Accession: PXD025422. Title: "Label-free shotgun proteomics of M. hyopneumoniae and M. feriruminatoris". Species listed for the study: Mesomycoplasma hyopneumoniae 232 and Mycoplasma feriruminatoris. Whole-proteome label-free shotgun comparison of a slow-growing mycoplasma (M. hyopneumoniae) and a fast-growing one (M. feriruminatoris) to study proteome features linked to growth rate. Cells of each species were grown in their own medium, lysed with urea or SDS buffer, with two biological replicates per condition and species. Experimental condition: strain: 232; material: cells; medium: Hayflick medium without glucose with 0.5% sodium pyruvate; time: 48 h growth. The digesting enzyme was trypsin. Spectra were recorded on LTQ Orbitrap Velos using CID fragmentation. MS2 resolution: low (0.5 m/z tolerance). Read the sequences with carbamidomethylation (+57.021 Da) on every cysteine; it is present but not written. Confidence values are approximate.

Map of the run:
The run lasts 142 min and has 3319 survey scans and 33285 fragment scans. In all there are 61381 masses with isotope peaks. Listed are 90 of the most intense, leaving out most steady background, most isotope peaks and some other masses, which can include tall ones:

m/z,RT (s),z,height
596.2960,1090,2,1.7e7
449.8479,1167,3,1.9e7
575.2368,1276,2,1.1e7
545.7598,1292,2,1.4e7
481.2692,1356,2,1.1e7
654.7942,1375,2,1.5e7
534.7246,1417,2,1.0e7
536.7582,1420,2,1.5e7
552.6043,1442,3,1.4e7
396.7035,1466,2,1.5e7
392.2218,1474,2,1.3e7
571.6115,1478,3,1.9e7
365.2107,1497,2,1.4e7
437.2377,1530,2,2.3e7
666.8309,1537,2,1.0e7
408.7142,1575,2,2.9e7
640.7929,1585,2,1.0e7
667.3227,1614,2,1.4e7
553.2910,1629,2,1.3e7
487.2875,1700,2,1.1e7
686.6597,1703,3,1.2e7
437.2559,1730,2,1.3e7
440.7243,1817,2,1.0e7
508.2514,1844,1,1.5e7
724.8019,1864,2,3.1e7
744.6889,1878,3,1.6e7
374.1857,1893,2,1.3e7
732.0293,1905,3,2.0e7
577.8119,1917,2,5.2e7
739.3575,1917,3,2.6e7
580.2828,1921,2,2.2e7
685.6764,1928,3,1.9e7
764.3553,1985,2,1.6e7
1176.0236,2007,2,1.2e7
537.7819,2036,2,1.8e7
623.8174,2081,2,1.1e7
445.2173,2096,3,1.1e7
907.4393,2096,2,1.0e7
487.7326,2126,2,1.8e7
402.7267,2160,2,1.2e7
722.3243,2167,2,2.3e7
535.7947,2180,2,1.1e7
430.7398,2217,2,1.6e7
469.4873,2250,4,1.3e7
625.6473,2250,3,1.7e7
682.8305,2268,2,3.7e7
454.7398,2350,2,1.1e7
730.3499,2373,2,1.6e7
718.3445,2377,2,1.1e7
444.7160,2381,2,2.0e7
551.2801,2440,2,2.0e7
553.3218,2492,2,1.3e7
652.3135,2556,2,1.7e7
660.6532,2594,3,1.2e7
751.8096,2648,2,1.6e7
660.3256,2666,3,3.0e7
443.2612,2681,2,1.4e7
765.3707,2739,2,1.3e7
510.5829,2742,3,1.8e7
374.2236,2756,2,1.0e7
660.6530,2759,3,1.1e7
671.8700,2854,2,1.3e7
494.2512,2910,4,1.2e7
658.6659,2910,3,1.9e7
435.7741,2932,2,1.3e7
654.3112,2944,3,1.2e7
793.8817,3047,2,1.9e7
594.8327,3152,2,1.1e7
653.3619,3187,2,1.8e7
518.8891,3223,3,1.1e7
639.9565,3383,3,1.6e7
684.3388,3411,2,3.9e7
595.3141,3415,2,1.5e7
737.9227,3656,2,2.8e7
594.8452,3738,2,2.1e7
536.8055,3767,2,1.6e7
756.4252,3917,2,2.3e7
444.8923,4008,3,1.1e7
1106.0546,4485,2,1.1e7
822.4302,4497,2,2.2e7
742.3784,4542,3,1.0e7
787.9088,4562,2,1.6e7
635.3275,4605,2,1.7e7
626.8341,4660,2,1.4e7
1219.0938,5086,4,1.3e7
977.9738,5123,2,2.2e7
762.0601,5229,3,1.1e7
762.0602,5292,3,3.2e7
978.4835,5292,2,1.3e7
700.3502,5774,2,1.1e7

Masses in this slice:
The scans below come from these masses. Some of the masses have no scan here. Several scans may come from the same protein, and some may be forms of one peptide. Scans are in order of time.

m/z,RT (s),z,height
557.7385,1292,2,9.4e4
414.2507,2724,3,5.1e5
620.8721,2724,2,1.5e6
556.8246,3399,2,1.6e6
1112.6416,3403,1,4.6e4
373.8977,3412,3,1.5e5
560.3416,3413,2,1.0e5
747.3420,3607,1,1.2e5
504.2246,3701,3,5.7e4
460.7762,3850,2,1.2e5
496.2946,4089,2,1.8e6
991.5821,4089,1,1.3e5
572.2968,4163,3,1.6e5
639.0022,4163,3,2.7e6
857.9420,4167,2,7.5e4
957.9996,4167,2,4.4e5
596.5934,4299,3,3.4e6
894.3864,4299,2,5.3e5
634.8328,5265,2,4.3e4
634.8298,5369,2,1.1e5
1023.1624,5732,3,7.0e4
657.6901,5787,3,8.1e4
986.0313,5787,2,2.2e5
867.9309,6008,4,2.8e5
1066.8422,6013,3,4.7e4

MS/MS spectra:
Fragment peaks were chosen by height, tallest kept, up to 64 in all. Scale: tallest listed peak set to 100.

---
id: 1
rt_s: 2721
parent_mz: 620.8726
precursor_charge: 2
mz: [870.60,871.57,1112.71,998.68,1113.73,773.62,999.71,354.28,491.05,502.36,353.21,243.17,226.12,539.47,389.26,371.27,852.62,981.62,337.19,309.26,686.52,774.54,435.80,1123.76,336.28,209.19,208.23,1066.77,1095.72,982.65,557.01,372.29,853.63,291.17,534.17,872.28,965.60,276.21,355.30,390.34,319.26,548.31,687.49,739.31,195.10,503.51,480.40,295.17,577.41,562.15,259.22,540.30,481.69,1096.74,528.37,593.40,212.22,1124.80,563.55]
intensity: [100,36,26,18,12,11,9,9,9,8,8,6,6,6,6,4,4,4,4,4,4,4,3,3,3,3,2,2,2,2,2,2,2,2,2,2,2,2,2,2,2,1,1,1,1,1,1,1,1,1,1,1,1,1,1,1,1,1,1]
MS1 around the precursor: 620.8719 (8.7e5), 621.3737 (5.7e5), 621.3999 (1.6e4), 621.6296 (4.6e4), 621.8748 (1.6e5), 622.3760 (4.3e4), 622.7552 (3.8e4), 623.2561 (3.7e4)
Sequence: KNQPSALILTR
Est. probability: 99%
Protein: transketolase (tktA, Q600M4, Mesomycoplasma hyopneumoniae)
Identified fragments: 226.12 -> b2-NH3, 243.17 -> b2, 353.21 -> b3-H2O, 354.28 -> b3-NH3, 355.30 -> b3-NH3 13C, 389.26 -> y3, 390.34 -> y3 13C, 435.80 -> y8²⁺, 491.05 -> y9-H2O²⁺, 502.36 -> y4, 503.51 -> y4 13C, 686.52 -> y6, 687.49 -> y6 13C, 773.62 -> y7, 774.54 -> y7 13C, 870.60 -> y8, 871.57 -> y8 13C, 981.62 -> y9-NH3, 982.65 -> y9-NH3 13C, 998.68 -> y9, 999.71 -> y9 13C, 1066.77 -> b10, 1095.72 -> y10-NH3, 1096.74 -> y10-NH3 13C, 1112.71 -> y10, 1113.73 -> y10 13C

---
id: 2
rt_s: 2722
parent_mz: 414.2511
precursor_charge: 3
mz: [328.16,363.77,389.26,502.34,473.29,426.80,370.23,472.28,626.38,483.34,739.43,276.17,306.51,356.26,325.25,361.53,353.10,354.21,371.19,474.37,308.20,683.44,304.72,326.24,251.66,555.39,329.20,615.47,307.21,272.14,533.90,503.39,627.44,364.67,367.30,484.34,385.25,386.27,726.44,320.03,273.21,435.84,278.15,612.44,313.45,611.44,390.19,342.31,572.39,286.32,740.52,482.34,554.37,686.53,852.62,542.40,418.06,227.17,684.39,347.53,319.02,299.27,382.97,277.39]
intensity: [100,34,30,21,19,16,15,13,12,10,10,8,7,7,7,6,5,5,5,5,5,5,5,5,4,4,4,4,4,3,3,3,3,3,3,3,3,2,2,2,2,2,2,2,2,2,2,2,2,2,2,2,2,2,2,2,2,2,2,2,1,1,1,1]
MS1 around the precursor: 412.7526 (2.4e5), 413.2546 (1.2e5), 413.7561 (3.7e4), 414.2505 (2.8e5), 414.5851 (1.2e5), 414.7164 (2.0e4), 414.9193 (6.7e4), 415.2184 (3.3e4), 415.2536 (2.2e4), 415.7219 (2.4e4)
The same neutral mass as scan 1, in a different charge state and at about the same time. Recurring here: scan 1's y3, y4 and y8²⁺.
Sequence: KNQPSALILTR
Est. probability: 99%
Protein: transketolase (tktA, Q600M4, Mesomycoplasma hyopneumoniae)
Identified fragments: 251.66 -> y4²⁺, 276.17 -> y2, 278.15 -> b5²⁺, 308.20 -> y5²⁺, 370.23 -> b7²⁺, 389.26 -> y3, 390.19 -> y3 13C, 426.80 -> b8²⁺ or y8-H2O²⁺, 435.84 -> y8²⁺, 483.34 -> b9²⁺, 502.34 -> y4, 503.39 -> y4 13C, 533.90 -> b10²⁺, 555.39 -> b5, 615.47 -> y5, 626.38 -> b6, 627.44 -> b6 13C, 739.43 -> b7, 740.52 -> b7 13C

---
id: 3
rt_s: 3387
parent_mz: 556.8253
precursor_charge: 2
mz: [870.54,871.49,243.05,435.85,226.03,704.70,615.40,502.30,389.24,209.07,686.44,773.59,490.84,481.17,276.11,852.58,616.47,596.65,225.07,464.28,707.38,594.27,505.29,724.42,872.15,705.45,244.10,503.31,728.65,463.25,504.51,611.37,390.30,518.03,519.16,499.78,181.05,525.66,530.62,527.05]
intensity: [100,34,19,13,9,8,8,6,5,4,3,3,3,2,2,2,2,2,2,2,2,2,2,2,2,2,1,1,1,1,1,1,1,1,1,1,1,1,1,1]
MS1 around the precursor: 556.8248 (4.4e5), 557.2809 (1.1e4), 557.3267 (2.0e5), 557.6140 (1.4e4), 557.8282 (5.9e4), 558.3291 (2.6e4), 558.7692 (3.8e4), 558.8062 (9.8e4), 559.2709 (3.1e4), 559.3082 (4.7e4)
Relative to scan 1, the neutral mass is about 128.09 Da lighter. The peaks in common include that scan's y3, y4, y6, y7, y8 and y8²⁺.
Sequence: NQPSALILTR
Est. probability: 99%
Protein: transketolase (tktA, Q600M4, Mesomycoplasma hyopneumoniae)
Identified fragments: 226.03 -> b2-NH3, 243.05 -> b2, 276.11 -> y2, 389.24 -> y3, 390.30 -> y3 13C, 435.85 -> y8²⁺, 481.17 -> b5-NH3, 490.84 -> y9-H2O²⁺, 502.30 -> y4, 503.31 -> y4 13C, 615.40 -> y5, 616.47 -> y5 13C, 686.44 -> y6, 724.42 -> b7, 773.59 -> y7, 852.58 -> y8-H2O, 870.54 -> y8, 871.49 -> y8 13C

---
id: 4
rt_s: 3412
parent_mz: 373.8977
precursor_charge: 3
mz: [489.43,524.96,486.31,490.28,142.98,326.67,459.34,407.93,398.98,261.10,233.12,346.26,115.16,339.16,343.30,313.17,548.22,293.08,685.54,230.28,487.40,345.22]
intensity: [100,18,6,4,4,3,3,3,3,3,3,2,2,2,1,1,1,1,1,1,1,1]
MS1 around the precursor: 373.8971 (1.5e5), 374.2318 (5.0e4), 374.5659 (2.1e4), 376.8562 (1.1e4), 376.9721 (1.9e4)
Sequence: AAYELILAKK
Est. probability: 99%
Protein: transketolase (tktA, Q600M4, Mesomycoplasma hyopneumoniae)
Identified fragments: 115.16 -> a2, 142.98 -> b2, 326.67 -> y8³⁺, 346.26 -> y3, 398.98 -> y7-H2O²⁺, 407.93 -> y7²⁺, 459.34 -> y4, 489.43 -> y8²⁺, 524.96 -> y9²⁺, 685.54 -> y6

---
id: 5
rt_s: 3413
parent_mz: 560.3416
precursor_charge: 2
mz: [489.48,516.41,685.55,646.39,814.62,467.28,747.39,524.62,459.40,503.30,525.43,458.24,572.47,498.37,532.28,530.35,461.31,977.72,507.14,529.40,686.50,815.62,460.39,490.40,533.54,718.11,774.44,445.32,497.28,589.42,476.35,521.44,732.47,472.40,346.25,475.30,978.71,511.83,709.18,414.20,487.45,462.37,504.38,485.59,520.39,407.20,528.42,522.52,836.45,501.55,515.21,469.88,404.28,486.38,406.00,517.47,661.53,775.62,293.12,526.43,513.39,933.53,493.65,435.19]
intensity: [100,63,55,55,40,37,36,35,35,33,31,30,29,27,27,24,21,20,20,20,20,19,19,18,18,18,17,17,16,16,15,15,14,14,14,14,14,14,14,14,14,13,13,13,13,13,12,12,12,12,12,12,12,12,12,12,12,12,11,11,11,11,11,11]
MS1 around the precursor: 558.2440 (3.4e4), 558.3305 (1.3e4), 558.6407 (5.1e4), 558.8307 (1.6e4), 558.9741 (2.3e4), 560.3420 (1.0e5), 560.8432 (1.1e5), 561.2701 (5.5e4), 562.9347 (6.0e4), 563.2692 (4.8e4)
Same neutral mass as scan 4, at another charge and at about the same time. Recurring here: scan 4's y3, y4, y6 and y8²⁺.
Sequence: AAYELILAKK
Est. probability: 99%
Protein: transketolase (tktA, Q600M4, Mesomycoplasma hyopneumoniae)
Identified fragments: 346.25 -> y3, 407.20 -> a4, 435.19 -> b4, 459.40 -> y4, 489.48 -> y8²⁺, 530.35 -> b5-H2O, 572.47 -> y5, 685.55 -> y6, 686.50 -> y6 13C, 774.44 -> b7, 814.62 -> y7, 815.62 -> y7 13C, 977.72 -> y8, 978.71 -> y8 13C

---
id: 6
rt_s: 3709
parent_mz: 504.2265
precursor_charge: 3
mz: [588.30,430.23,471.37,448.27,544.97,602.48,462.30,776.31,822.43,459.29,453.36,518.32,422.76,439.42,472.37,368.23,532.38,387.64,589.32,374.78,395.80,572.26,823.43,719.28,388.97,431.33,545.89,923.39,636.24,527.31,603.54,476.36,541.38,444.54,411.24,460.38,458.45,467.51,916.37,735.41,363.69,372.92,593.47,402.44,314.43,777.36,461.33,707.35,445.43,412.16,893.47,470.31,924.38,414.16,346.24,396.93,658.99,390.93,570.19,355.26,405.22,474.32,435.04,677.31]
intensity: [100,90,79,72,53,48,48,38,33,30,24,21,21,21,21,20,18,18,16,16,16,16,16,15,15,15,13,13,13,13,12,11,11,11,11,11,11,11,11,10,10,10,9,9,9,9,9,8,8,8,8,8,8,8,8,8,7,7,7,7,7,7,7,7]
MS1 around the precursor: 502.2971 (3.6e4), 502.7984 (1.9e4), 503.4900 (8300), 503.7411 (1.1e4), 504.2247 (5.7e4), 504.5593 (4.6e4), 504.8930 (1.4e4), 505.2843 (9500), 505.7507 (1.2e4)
Sequence: FGHDDFGFSAPADK
Est. probability: 99%
Protein: transketolase (tktA, Q600M4, Mesomycoplasma hyopneumoniae)
Identified fragments: 368.23 -> y7²⁺, 430.23 -> y4, 431.33 -> y4 13C, 453.36 -> b8-H2O²⁺, 462.30 -> b8²⁺, 470.31 -> y9²⁺, 532.38 -> b10-H2O²⁺, 541.38 -> b10²⁺, 572.26 -> b5, 588.30 -> y6, 589.32 -> y6 13C, 719.28 -> b6, 735.41 -> y7, 776.31 -> b7, 777.36 -> b7 13C, 923.39 -> b8, 924.38 -> b8 13C

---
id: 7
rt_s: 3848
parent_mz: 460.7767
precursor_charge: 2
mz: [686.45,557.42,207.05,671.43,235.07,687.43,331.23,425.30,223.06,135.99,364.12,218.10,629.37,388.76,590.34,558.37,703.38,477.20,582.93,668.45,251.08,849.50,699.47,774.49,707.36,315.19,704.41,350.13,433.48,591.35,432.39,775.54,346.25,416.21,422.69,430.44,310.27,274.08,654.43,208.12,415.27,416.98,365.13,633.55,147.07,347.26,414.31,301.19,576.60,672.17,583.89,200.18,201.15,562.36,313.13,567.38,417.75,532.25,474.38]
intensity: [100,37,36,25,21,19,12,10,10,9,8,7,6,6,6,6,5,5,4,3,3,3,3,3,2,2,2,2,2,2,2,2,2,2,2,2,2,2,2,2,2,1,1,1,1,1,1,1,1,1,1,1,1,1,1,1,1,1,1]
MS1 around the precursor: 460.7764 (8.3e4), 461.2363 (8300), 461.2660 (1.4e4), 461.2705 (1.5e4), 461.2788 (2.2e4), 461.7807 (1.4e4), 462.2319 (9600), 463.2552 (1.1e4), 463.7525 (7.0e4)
Sequence: AYELILAK
Est. probability: 99%
Protein: transketolase (tktA, Q600M4, Mesomycoplasma hyopneumoniae)
Identified fragments: 135.99 -> Imm-Y, 207.05 -> a2, 218.10 -> y2, 223.06 -> y4²⁺, 235.07 -> b2, 331.23 -> y3, 364.12 -> b3, 365.13 -> b3 13C, 425.30 -> y7²⁺, 477.20 -> b4, 557.42 -> y5, 558.37 -> y5 13C, 590.34 -> b5, 591.35 -> b5 13C, 668.45 -> y6-H2O, 686.45 -> y6, 687.43 -> y6 13C, 703.38 -> b6, 704.41 -> b6 13C, 774.49 -> b7, 775.54 -> b7 13C, 849.50 -> y7

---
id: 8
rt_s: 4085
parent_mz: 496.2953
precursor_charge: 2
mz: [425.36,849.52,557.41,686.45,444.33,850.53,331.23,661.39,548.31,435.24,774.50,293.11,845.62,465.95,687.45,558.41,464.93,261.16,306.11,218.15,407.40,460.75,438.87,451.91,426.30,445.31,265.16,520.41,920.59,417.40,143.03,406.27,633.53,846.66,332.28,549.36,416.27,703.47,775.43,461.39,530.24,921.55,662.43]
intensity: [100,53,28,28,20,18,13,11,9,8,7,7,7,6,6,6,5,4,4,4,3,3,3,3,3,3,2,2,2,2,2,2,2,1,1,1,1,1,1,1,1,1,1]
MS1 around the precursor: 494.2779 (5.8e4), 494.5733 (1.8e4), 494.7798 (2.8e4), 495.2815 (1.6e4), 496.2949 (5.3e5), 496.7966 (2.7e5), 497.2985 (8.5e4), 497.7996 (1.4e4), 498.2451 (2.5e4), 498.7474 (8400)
Against scan 7, the neutral mass is about 71.04 Da heavier. Recurring here: scan 7's y2, y3, y5, y6, y7 and y7²⁺. Moved by the same mass: that scan's b2 to 306.11 (b3 here), b3 to 435.24 (b4 here), b4 to 548.31 (b5 here), b5 to 661.39 (b6 here), b6 to 774.50 (b7 here).
Sequence: AAYELILAK
Est. probability: 99%
Protein: transketolase (tktA, Q600M4, Mesomycoplasma hyopneumoniae)
Identified fragments: 143.03 -> b2, 218.15 -> y2, 306.11 -> b3, 331.23 -> y3, 425.36 -> y7²⁺, 435.24 -> b4, 444.33 -> y4, 445.31 -> y4 13C, 460.75 -> y8²⁺, 530.24 -> b5-H2O, 548.31 -> b5, 549.36 -> b5 13C, 557.41 -> y5, 558.41 -> y5 13C, 661.39 -> b6, 662.43 -> b6 13C, 686.45 -> y6, 687.45 -> y6 13C, 774.50 -> b7, 775.43 -> b7 13C, 845.62 -> b8, 846.66 -> b8 13C, 849.52 -> y7, 850.53 -> y7 13C, 920.59 -> y8, 921.55 -> y8 13C

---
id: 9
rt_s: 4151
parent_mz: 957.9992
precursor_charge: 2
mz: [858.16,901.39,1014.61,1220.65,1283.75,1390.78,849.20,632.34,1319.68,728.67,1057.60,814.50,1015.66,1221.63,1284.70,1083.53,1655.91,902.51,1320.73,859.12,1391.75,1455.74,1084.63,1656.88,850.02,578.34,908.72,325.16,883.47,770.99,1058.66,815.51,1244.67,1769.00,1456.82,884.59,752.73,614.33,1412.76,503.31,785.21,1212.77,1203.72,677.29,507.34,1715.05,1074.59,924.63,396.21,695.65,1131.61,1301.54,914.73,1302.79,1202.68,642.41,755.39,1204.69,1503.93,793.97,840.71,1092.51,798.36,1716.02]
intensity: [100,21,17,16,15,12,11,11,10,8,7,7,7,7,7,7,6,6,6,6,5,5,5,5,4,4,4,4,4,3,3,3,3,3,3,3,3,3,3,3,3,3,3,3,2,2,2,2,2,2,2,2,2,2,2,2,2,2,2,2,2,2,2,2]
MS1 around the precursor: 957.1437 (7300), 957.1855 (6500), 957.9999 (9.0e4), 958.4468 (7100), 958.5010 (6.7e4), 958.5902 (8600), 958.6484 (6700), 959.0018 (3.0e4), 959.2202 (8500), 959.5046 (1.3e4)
Sequence: SLPNLAVYRPGDENELK
Est. probability: 99%
Protein: transketolase (tktA, Q600M4, Mesomycoplasma hyopneumoniae)
Identified fragments: 503.31 -> y4, 507.34 -> b5-H2O, 578.34 -> b6-H2O, 614.33 -> y5-H2O, 632.34 -> y5, 849.20 -> y15-H2O²⁺, 858.16 -> y15²⁺, 883.47 -> y8-H2O, 901.39 -> y8, 902.51 -> y8 13C, 914.73 -> y16²⁺, 1014.61 -> b9, 1015.66 -> b9 13C, 1057.60 -> y9, 1058.66 -> y9 13C, 1202.68 -> y10-H2O, 1220.65 -> y10, 1221.63 -> y10 13C, 1283.75 -> b12, 1284.70 -> b12 13C, 1319.68 -> y11, 1320.73 -> y11 13C, 1390.78 -> y12, 1391.75 -> y12 13C, 1412.76 -> b13, 1503.93 -> y13, 1655.91 -> b15, 1656.88 -> b15 13C, 1715.05 -> y15, 1716.02 -> y15 13C, 1769.00 -> b16

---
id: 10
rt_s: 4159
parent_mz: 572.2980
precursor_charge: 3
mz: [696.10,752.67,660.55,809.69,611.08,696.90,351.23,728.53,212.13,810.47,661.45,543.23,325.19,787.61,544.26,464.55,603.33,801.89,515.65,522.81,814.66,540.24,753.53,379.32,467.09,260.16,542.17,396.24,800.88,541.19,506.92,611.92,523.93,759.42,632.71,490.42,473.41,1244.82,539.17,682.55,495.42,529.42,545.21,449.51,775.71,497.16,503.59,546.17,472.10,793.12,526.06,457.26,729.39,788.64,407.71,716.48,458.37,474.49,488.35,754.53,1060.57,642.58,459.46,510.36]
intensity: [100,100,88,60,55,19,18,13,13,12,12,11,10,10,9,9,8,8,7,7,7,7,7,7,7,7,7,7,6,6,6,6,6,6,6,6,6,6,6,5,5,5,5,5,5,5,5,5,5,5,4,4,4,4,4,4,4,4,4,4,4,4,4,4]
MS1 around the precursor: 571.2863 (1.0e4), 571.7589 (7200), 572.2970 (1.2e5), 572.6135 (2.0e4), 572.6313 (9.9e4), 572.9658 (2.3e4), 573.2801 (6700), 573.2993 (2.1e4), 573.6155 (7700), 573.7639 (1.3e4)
Sequence: PNLAVYRPGDENELK
Est. probability: 99%
Protein: transketolase (tktA, Q600M4, Mesomycoplasma hyopneumoniae)
Identified fragments: 212.13 -> b2, 260.16 -> y2, 325.19 -> b3, 396.24 -> b4, 464.55 -> y12³⁺, 495.42 -> b5, 529.42 -> y9²⁺, 611.08 -> y10²⁺, 660.55 -> y11²⁺, 696.10 -> y12²⁺, 728.53 -> b13²⁺, 752.67 -> y13²⁺, 809.69 -> y14²⁺, 814.66 -> b7

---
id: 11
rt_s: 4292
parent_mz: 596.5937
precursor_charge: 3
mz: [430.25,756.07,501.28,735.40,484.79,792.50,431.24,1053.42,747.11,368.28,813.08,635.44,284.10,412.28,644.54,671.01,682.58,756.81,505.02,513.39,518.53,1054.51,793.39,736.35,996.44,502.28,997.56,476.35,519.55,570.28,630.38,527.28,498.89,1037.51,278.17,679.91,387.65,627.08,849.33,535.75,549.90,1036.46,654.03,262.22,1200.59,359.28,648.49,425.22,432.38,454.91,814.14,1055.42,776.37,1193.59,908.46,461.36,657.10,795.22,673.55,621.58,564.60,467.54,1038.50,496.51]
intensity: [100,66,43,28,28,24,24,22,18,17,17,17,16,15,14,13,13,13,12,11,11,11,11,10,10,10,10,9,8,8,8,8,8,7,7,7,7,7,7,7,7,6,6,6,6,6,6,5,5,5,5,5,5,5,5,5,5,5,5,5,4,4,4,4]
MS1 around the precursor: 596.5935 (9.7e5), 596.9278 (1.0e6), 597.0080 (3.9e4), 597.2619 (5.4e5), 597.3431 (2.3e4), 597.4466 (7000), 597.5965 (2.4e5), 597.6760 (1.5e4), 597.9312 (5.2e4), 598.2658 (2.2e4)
Against scan 6, the neutral mass is about 277.10 Da heavier. Shared peaks include scan 6's y4 and y7. Shifted by that mass, divided by the ion's charge: scan 6's b5 to 849.33 (b7 here), b6 to 996.44 (b8 here), b7 to 1053.42 (b9 here), b8 to 1200.59 (b10 here), b10²⁺ to 679.91 (b12²⁺ here).
Sequence: YNFGHDDFGFSAPADK
Est. probability: 99%
Protein: transketolase (tktA, Q600M4, Mesomycoplasma hyopneumoniae)
Identified fragments: 262.22 -> y2, 278.17 -> b2, 412.28 -> y4-H2O, 425.22 -> b3, 430.25 -> y4, 431.24 -> y4 13C, 501.28 -> y5, 502.28 -> y5 13C, 527.28 -> b9²⁺, 570.28 -> y6-H2O, 635.44 -> b11-H2O²⁺, 644.54 -> b11²⁺, 654.03 -> y12²⁺, 671.01 -> b12-H2O²⁺, 679.91 -> b12²⁺, 682.58 -> y13²⁺, 735.40 -> y7, 736.35 -> y7 13C, 756.07 -> y14²⁺, 792.50 -> y8, 793.39 -> y8 13C, 813.08 -> y15²⁺, 849.33 -> b7, 996.44 -> b8, 1037.51 -> y10-NH3, 1038.50 -> y10-NH3 13C, 1053.42 -> b9, 1200.59 -> b10

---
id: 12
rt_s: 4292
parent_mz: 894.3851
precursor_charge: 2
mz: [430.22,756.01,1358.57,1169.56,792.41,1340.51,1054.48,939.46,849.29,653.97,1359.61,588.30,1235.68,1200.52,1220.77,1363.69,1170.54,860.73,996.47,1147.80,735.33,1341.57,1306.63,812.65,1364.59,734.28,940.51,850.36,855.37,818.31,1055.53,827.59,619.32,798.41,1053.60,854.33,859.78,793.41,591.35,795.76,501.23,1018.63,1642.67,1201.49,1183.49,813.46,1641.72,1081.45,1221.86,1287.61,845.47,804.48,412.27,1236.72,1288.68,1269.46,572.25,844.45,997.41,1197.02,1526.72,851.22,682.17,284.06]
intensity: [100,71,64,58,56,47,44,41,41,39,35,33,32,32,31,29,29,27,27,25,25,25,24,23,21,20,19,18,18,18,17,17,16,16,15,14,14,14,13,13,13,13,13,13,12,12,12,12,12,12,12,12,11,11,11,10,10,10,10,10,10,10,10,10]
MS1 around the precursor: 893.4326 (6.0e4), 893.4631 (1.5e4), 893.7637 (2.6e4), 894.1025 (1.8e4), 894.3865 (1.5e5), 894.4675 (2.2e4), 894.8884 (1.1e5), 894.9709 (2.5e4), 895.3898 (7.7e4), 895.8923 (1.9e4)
The same neutral mass as scan 11, at another charge and at about the same time. The peaks in common include scan 11's b8, b10, y4, y5, y7, y8, y12²⁺ and y14²⁺.
Sequence: YNFGHDDFGFSAPADK
Est. probability: 99%
Protein: transketolase (tktA, Q600M4, Mesomycoplasma hyopneumoniae)
Identified fragments: 412.27 -> y4-H2O, 430.22 -> y4, 501.23 -> y5, 588.30 -> y6, 591.35 -> a5, 619.32 -> b5, 653.97 -> y12²⁺, 734.28 -> b6, 735.33 -> y7, 756.01 -> y14²⁺, 792.41 -> y8, 793.41 -> y8 13C, 849.29 -> b7, 850.36 -> b7 13C, 939.46 -> y9, 940.51 -> y9 13C, 996.47 -> b8, 997.41 -> b8 13C, 1054.48 -> y10, 1055.53 -> y10 13C, 1169.56 -> y11, 1170.54 -> y11 13C, 1183.49 -> b10-NH3, 1200.52 -> b10, 1201.49 -> b10 13C, 1269.46 -> b11-H2O, 1287.61 -> b11, 1288.68 -> b11 13C, 1306.63 -> y12, 1340.51 -> b12-H2O, 1358.57 -> b12, 1359.61 -> b12 13C, 1363.69 -> y13, 1364.59 -> y13 13C, 1526.72 -> b14, 1641.72 -> b15, 1642.67 -> b15 13C

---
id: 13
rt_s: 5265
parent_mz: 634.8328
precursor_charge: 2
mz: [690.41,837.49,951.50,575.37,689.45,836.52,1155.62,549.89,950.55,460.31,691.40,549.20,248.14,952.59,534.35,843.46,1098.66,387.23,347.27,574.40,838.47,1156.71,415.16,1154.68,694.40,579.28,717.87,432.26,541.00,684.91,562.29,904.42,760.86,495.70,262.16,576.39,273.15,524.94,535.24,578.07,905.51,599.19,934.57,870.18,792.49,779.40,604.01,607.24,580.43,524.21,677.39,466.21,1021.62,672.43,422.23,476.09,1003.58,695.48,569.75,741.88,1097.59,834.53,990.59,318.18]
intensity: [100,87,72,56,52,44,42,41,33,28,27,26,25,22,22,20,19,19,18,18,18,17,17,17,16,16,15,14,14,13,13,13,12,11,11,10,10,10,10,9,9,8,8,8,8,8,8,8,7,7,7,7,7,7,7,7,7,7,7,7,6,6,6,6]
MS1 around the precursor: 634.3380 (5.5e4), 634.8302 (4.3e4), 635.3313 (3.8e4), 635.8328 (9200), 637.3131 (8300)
Sequence: IGFNFDN(+0.98)LVTK
Est. probability: 95%
Protein: transketolase (tktA, Q600M4, Mesomycoplasma hyopneumoniae)
Identified fragments: 248.14 -> y2, 318.18 -> b3, 347.27 -> y3, 415.16 -> b4-NH3, 432.26 -> b4, 460.31 -> y4, 541.00 -> y9-H2O²⁺, 549.89 -> y9²⁺, 562.29 -> b5-NH3, 575.37 -> y5, 576.39 -> y5 13C, 579.28 -> b5, 580.43 -> b5 13C, 672.43 -> y6-H2O, 677.39 -> b6-NH3, 690.41 -> y6, 691.40 -> y6 13C, 694.40 -> b6, 695.48 -> b6 13C, 792.49 -> b7-NH3, 837.49 -> y7, 838.47 -> y7 13C, 904.42 -> b8-H2O, 905.51 -> b8-H2O 13C, 951.50 -> y8, 952.59 -> y8 13C, 1003.58 -> b9-H2O, 1021.62 -> b9, 1098.66 -> y9, 1155.62 -> y10, 1156.71 -> y10 13C

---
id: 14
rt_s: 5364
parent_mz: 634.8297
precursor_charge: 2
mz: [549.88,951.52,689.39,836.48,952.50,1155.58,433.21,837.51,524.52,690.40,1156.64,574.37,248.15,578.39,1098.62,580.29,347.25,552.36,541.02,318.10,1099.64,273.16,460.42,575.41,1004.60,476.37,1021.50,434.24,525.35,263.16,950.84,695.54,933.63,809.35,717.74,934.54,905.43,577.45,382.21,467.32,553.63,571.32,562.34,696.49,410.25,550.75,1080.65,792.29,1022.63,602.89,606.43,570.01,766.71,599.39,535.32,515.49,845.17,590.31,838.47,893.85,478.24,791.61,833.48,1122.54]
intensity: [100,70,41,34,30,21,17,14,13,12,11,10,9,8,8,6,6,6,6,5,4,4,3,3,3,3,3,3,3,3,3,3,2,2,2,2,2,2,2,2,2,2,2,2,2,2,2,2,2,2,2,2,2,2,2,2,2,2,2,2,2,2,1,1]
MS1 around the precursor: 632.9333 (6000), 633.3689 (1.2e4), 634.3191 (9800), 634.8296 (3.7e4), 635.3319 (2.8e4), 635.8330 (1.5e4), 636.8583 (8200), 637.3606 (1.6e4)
Same precursor as scan 13, but 2 min later. A modification may sit on another residue here, which would move the fragments between the two sites. Shared peaks include that scan's b9, y2, y3, y4, y8, y9, y9²⁺ and y10.
Sequence: IGFN(+0.98)FDNLVTK
Est. probability: 99%
Protein: transketolase (tktA, Q600M4, Mesomycoplasma hyopneumoniae)
Identified fragments: 248.15 -> y2, 318.10 -> b3, 347.25 -> y3, 433.21 -> b4, 434.24 -> b4 13C, 460.42 -> y4, 476.37 -> y8²⁺, 549.88 -> y9²⁺, 552.36 -> a5, 574.37 -> y5, 575.41 -> y5 13C, 578.39 -> y10²⁺, 580.29 -> b5, 689.39 -> y6, 690.40 -> y6 13C, 809.35 -> b7, 836.48 -> y7, 837.51 -> y7 13C, 905.43 -> b8-NH3, 951.52 -> y8, 952.50 -> y8 13C, 1004.60 -> b9-NH3, 1021.50 -> b9, 1022.63 -> b9 13C, 1098.62 -> y9, 1099.64 -> y9 13C, 1122.54 -> b10, 1155.58 -> y10, 1156.64 -> y10 13C

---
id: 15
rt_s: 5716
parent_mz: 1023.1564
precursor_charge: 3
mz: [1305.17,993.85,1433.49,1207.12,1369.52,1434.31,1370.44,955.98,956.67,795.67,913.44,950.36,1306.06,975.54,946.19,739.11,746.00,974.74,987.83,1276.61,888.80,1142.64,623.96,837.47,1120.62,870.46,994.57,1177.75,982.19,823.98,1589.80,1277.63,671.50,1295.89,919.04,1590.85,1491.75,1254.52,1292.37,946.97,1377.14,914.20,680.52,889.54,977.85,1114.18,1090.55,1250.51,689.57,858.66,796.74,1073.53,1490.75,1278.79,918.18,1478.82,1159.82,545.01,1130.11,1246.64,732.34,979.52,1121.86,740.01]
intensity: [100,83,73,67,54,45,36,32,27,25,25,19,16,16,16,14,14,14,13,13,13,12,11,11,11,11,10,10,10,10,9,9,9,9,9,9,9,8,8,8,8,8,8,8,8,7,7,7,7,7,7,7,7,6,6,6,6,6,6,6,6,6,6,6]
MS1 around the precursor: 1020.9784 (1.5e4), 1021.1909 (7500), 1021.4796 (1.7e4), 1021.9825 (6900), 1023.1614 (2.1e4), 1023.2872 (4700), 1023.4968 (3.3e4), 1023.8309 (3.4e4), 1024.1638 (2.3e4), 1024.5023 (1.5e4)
Sequence: LPVSYIFSHDSLMVGEDGPTHEPVEQLA
Est. probability: 90%
Protein: transketolase (tktA, Q600M4, Mesomycoplasma hyopneumoniae)
Identified fragments: 623.96 -> b11²⁺, 680.52 -> b12²⁺, 746.00 -> b13²⁺, 795.67 -> b14²⁺, 823.98 -> b15²⁺, 870.46 -> b24³⁺, 888.80 -> b16²⁺, 889.54 -> b8-H2O, 913.44 -> b25³⁺, 946.19 -> b17²⁺ or y18-H2O²⁺, 955.98 -> b26³⁺, 974.74 -> b18²⁺, 993.85 -> b27³⁺, 1073.53 -> b20²⁺, 1120.62 -> y10, 1177.75 -> y11, 1246.64 -> b11, 1254.52 -> y23²⁺, 1292.37 -> y12, 1295.89 -> b24-H2O²⁺, 1369.52 -> b25²⁺, 1433.49 -> b26²⁺, 1478.82 -> y14, 1490.75 -> b13, 1589.80 -> b14, 1590.85 -> b14 13C

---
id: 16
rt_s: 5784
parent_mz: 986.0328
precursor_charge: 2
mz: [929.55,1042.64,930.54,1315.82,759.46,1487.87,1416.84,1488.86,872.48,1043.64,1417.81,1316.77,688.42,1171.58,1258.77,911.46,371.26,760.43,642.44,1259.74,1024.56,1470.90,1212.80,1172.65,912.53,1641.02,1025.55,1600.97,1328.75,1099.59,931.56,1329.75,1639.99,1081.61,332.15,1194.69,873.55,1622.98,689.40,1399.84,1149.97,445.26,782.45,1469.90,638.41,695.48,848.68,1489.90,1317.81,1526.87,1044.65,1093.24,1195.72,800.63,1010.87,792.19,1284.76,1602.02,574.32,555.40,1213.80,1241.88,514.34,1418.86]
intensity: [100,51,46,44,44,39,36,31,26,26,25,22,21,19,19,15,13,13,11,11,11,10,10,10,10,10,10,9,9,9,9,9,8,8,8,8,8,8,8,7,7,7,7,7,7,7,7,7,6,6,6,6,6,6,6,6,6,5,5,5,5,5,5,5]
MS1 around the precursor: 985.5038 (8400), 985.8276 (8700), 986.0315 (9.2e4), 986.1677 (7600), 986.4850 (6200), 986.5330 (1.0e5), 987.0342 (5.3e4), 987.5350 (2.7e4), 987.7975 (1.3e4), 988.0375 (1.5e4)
Sequence: WALIATGSELGLANEIANK
Est. probability: 99%
Protein: transketolase (tktA, Q600M4, Mesomycoplasma hyopneumoniae)
Identified fragments: 332.15 -> y3, 371.26 -> b3, 445.26 -> y4, 555.40 -> b5, 574.32 -> y5, 638.41 -> b6-H2O, 688.42 -> y6, 689.40 -> y6 13C, 695.48 -> b7-H2O, 759.46 -> y7, 760.43 -> y7 13C, 782.45 -> b8-H2O, 800.63 -> b8, 848.68 -> y17-H2O²⁺, 872.48 -> y8, 873.55 -> y8 13C, 911.46 -> b9-H2O or y9-H2O, 929.55 -> y9, 930.54 -> y9 13C, 1024.56 -> b10-H2O or y10-H2O, 1042.64 -> y10, 1043.64 -> y10 13C, 1081.61 -> b11-H2O, 1099.59 -> b11, 1171.58 -> y11, 1172.65 -> y11 13C, 1194.69 -> b12-H2O, 1212.80 -> b12, 1213.80 -> b12 13C, 1258.77 -> y12, 1259.74 -> y12 13C, 1315.82 -> y13, 1316.77 -> y13 13C, 1399.84 -> y14-NH3, 1416.84 -> y14, 1417.81 -> y14 13C, 1469.90 -> y15-H2O, 1470.90 -> y15-NH3, 1487.87 -> y15, 1488.86 -> y15 13C, 1526.87 -> b15, 1600.97 -> y16, 1602.02 -> y16 13C, 1622.98 -> b16-NH3, 1639.99 -> b16, 1641.02 -> b16 13C

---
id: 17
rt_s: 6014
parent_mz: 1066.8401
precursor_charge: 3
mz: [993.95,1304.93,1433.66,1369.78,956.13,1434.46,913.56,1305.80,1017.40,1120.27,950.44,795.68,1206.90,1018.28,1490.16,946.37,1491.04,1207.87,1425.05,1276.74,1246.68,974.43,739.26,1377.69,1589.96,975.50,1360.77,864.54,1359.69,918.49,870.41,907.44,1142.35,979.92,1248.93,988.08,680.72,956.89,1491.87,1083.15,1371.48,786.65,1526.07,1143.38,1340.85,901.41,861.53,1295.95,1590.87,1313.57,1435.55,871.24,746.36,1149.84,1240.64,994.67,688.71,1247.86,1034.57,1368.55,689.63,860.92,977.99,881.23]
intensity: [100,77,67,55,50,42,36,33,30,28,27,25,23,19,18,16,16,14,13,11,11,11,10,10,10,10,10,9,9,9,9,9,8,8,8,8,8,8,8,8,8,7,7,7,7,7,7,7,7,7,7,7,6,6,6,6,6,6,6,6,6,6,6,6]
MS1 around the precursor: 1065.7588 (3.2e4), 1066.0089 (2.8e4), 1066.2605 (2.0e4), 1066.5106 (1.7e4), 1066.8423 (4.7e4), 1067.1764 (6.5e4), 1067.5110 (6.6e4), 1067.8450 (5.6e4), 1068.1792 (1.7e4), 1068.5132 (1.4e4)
Sequence: not identified

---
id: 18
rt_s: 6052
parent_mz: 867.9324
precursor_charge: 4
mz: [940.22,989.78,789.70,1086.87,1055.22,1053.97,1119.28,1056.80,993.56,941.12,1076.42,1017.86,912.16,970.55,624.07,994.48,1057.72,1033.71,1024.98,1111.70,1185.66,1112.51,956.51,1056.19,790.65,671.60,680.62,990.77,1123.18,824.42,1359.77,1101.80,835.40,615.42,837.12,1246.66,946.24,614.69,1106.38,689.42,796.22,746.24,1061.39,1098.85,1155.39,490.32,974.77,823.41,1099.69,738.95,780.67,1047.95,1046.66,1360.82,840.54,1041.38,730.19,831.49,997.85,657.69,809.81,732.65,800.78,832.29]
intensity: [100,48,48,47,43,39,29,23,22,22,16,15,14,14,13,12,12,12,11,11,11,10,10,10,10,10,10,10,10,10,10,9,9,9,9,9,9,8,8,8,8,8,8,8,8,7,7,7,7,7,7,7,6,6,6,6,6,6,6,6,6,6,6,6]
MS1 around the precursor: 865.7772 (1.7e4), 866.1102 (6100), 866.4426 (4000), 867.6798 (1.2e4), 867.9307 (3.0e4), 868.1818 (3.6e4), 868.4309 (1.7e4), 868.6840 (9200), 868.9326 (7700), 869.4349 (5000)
Sequence: LPVSYIFSHDSLMVGEDGPTHEPVEQLAMLR isolated at M+1
Est. probability: 85%
Protein: transketolase (tktA, Q600M4, Mesomycoplasma hyopneumoniae)
Identified fragments: 490.32 -> y4, 624.07 -> b11²⁺, 680.62 -> b12²⁺, 746.24 -> b13²⁺, 789.70 -> y14²⁺, 940.22 -> y17²⁺, 946.24 -> b17²⁺, 970.55 -> y26³⁺, 974.77 -> b18²⁺, 989.78 -> y18²⁺, 1053.97 -> y28³⁺, 1055.22 -> y19²⁺, 1056.80 -> y9, 1057.72 -> y9 13C, 1086.87 -> y29³⁺, 1111.70 -> y20²⁺, 1119.28 -> y30³⁺, 1155.39 -> y21²⁺, 1185.66 -> y10, 1246.66 -> b11, 1359.77 -> b12, 1360.82 -> b12 13C

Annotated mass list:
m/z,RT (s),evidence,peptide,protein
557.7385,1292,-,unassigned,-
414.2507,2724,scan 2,KNQPSALILTR,tktA
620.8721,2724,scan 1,KNQPSALILTR,tktA
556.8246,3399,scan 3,NQPSALILTR,tktA
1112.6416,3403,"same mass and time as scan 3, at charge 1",NQPSALILTR,tktA
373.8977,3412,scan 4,AAYELILAKK,tktA
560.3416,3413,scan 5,AAYELILAKK,tktA
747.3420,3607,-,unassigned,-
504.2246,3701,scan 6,FGHDDFGFSAPADK,tktA
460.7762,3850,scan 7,AYELILAK,tktA
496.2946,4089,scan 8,AAYELILAK,tktA
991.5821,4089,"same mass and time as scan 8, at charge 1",AAYELILAK,tktA
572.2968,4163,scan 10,PNLAVYRPGDENELK,tktA
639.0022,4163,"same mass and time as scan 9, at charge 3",SLPNLAVYRPGDENELK,tktA
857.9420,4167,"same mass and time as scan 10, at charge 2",PNLAVYRPGDENELK,tktA
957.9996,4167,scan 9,SLPNLAVYRPGDENELK,tktA
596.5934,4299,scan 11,YNFGHDDFGFSAPADK,tktA
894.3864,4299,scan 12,YNFGHDDFGFSAPADK,tktA
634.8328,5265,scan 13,IGFNFDN(+0.98)LVTK,tktA
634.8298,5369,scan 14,IGFN(+0.98)FDNLVTK,tktA
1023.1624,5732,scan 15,LPVSYIFSHDSLMVGEDGPTHEPVEQLA,tktA
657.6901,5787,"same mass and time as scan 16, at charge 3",WALIATGSELGLANEIANK,tktA
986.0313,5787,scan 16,WALIATGSELGLANEIANK,tktA
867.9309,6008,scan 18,LPVSYIFSHDSLMVGEDGPTHEPVEQLAMLR isolated at M+1,tktA
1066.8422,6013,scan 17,unassigned,-

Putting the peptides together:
- Scans 1, 2, 3, 4, 5, 6, 7, 8, 9, 10, 11, 12, 13, 14, 15, 16 and 18: 13 peptides of transketolase (tktA, Q600M4, Mesomycoplasma hyopneumoniae). These scans cover residues 428-495, 522-540, 579-594 and 599-609 of its 615 residues.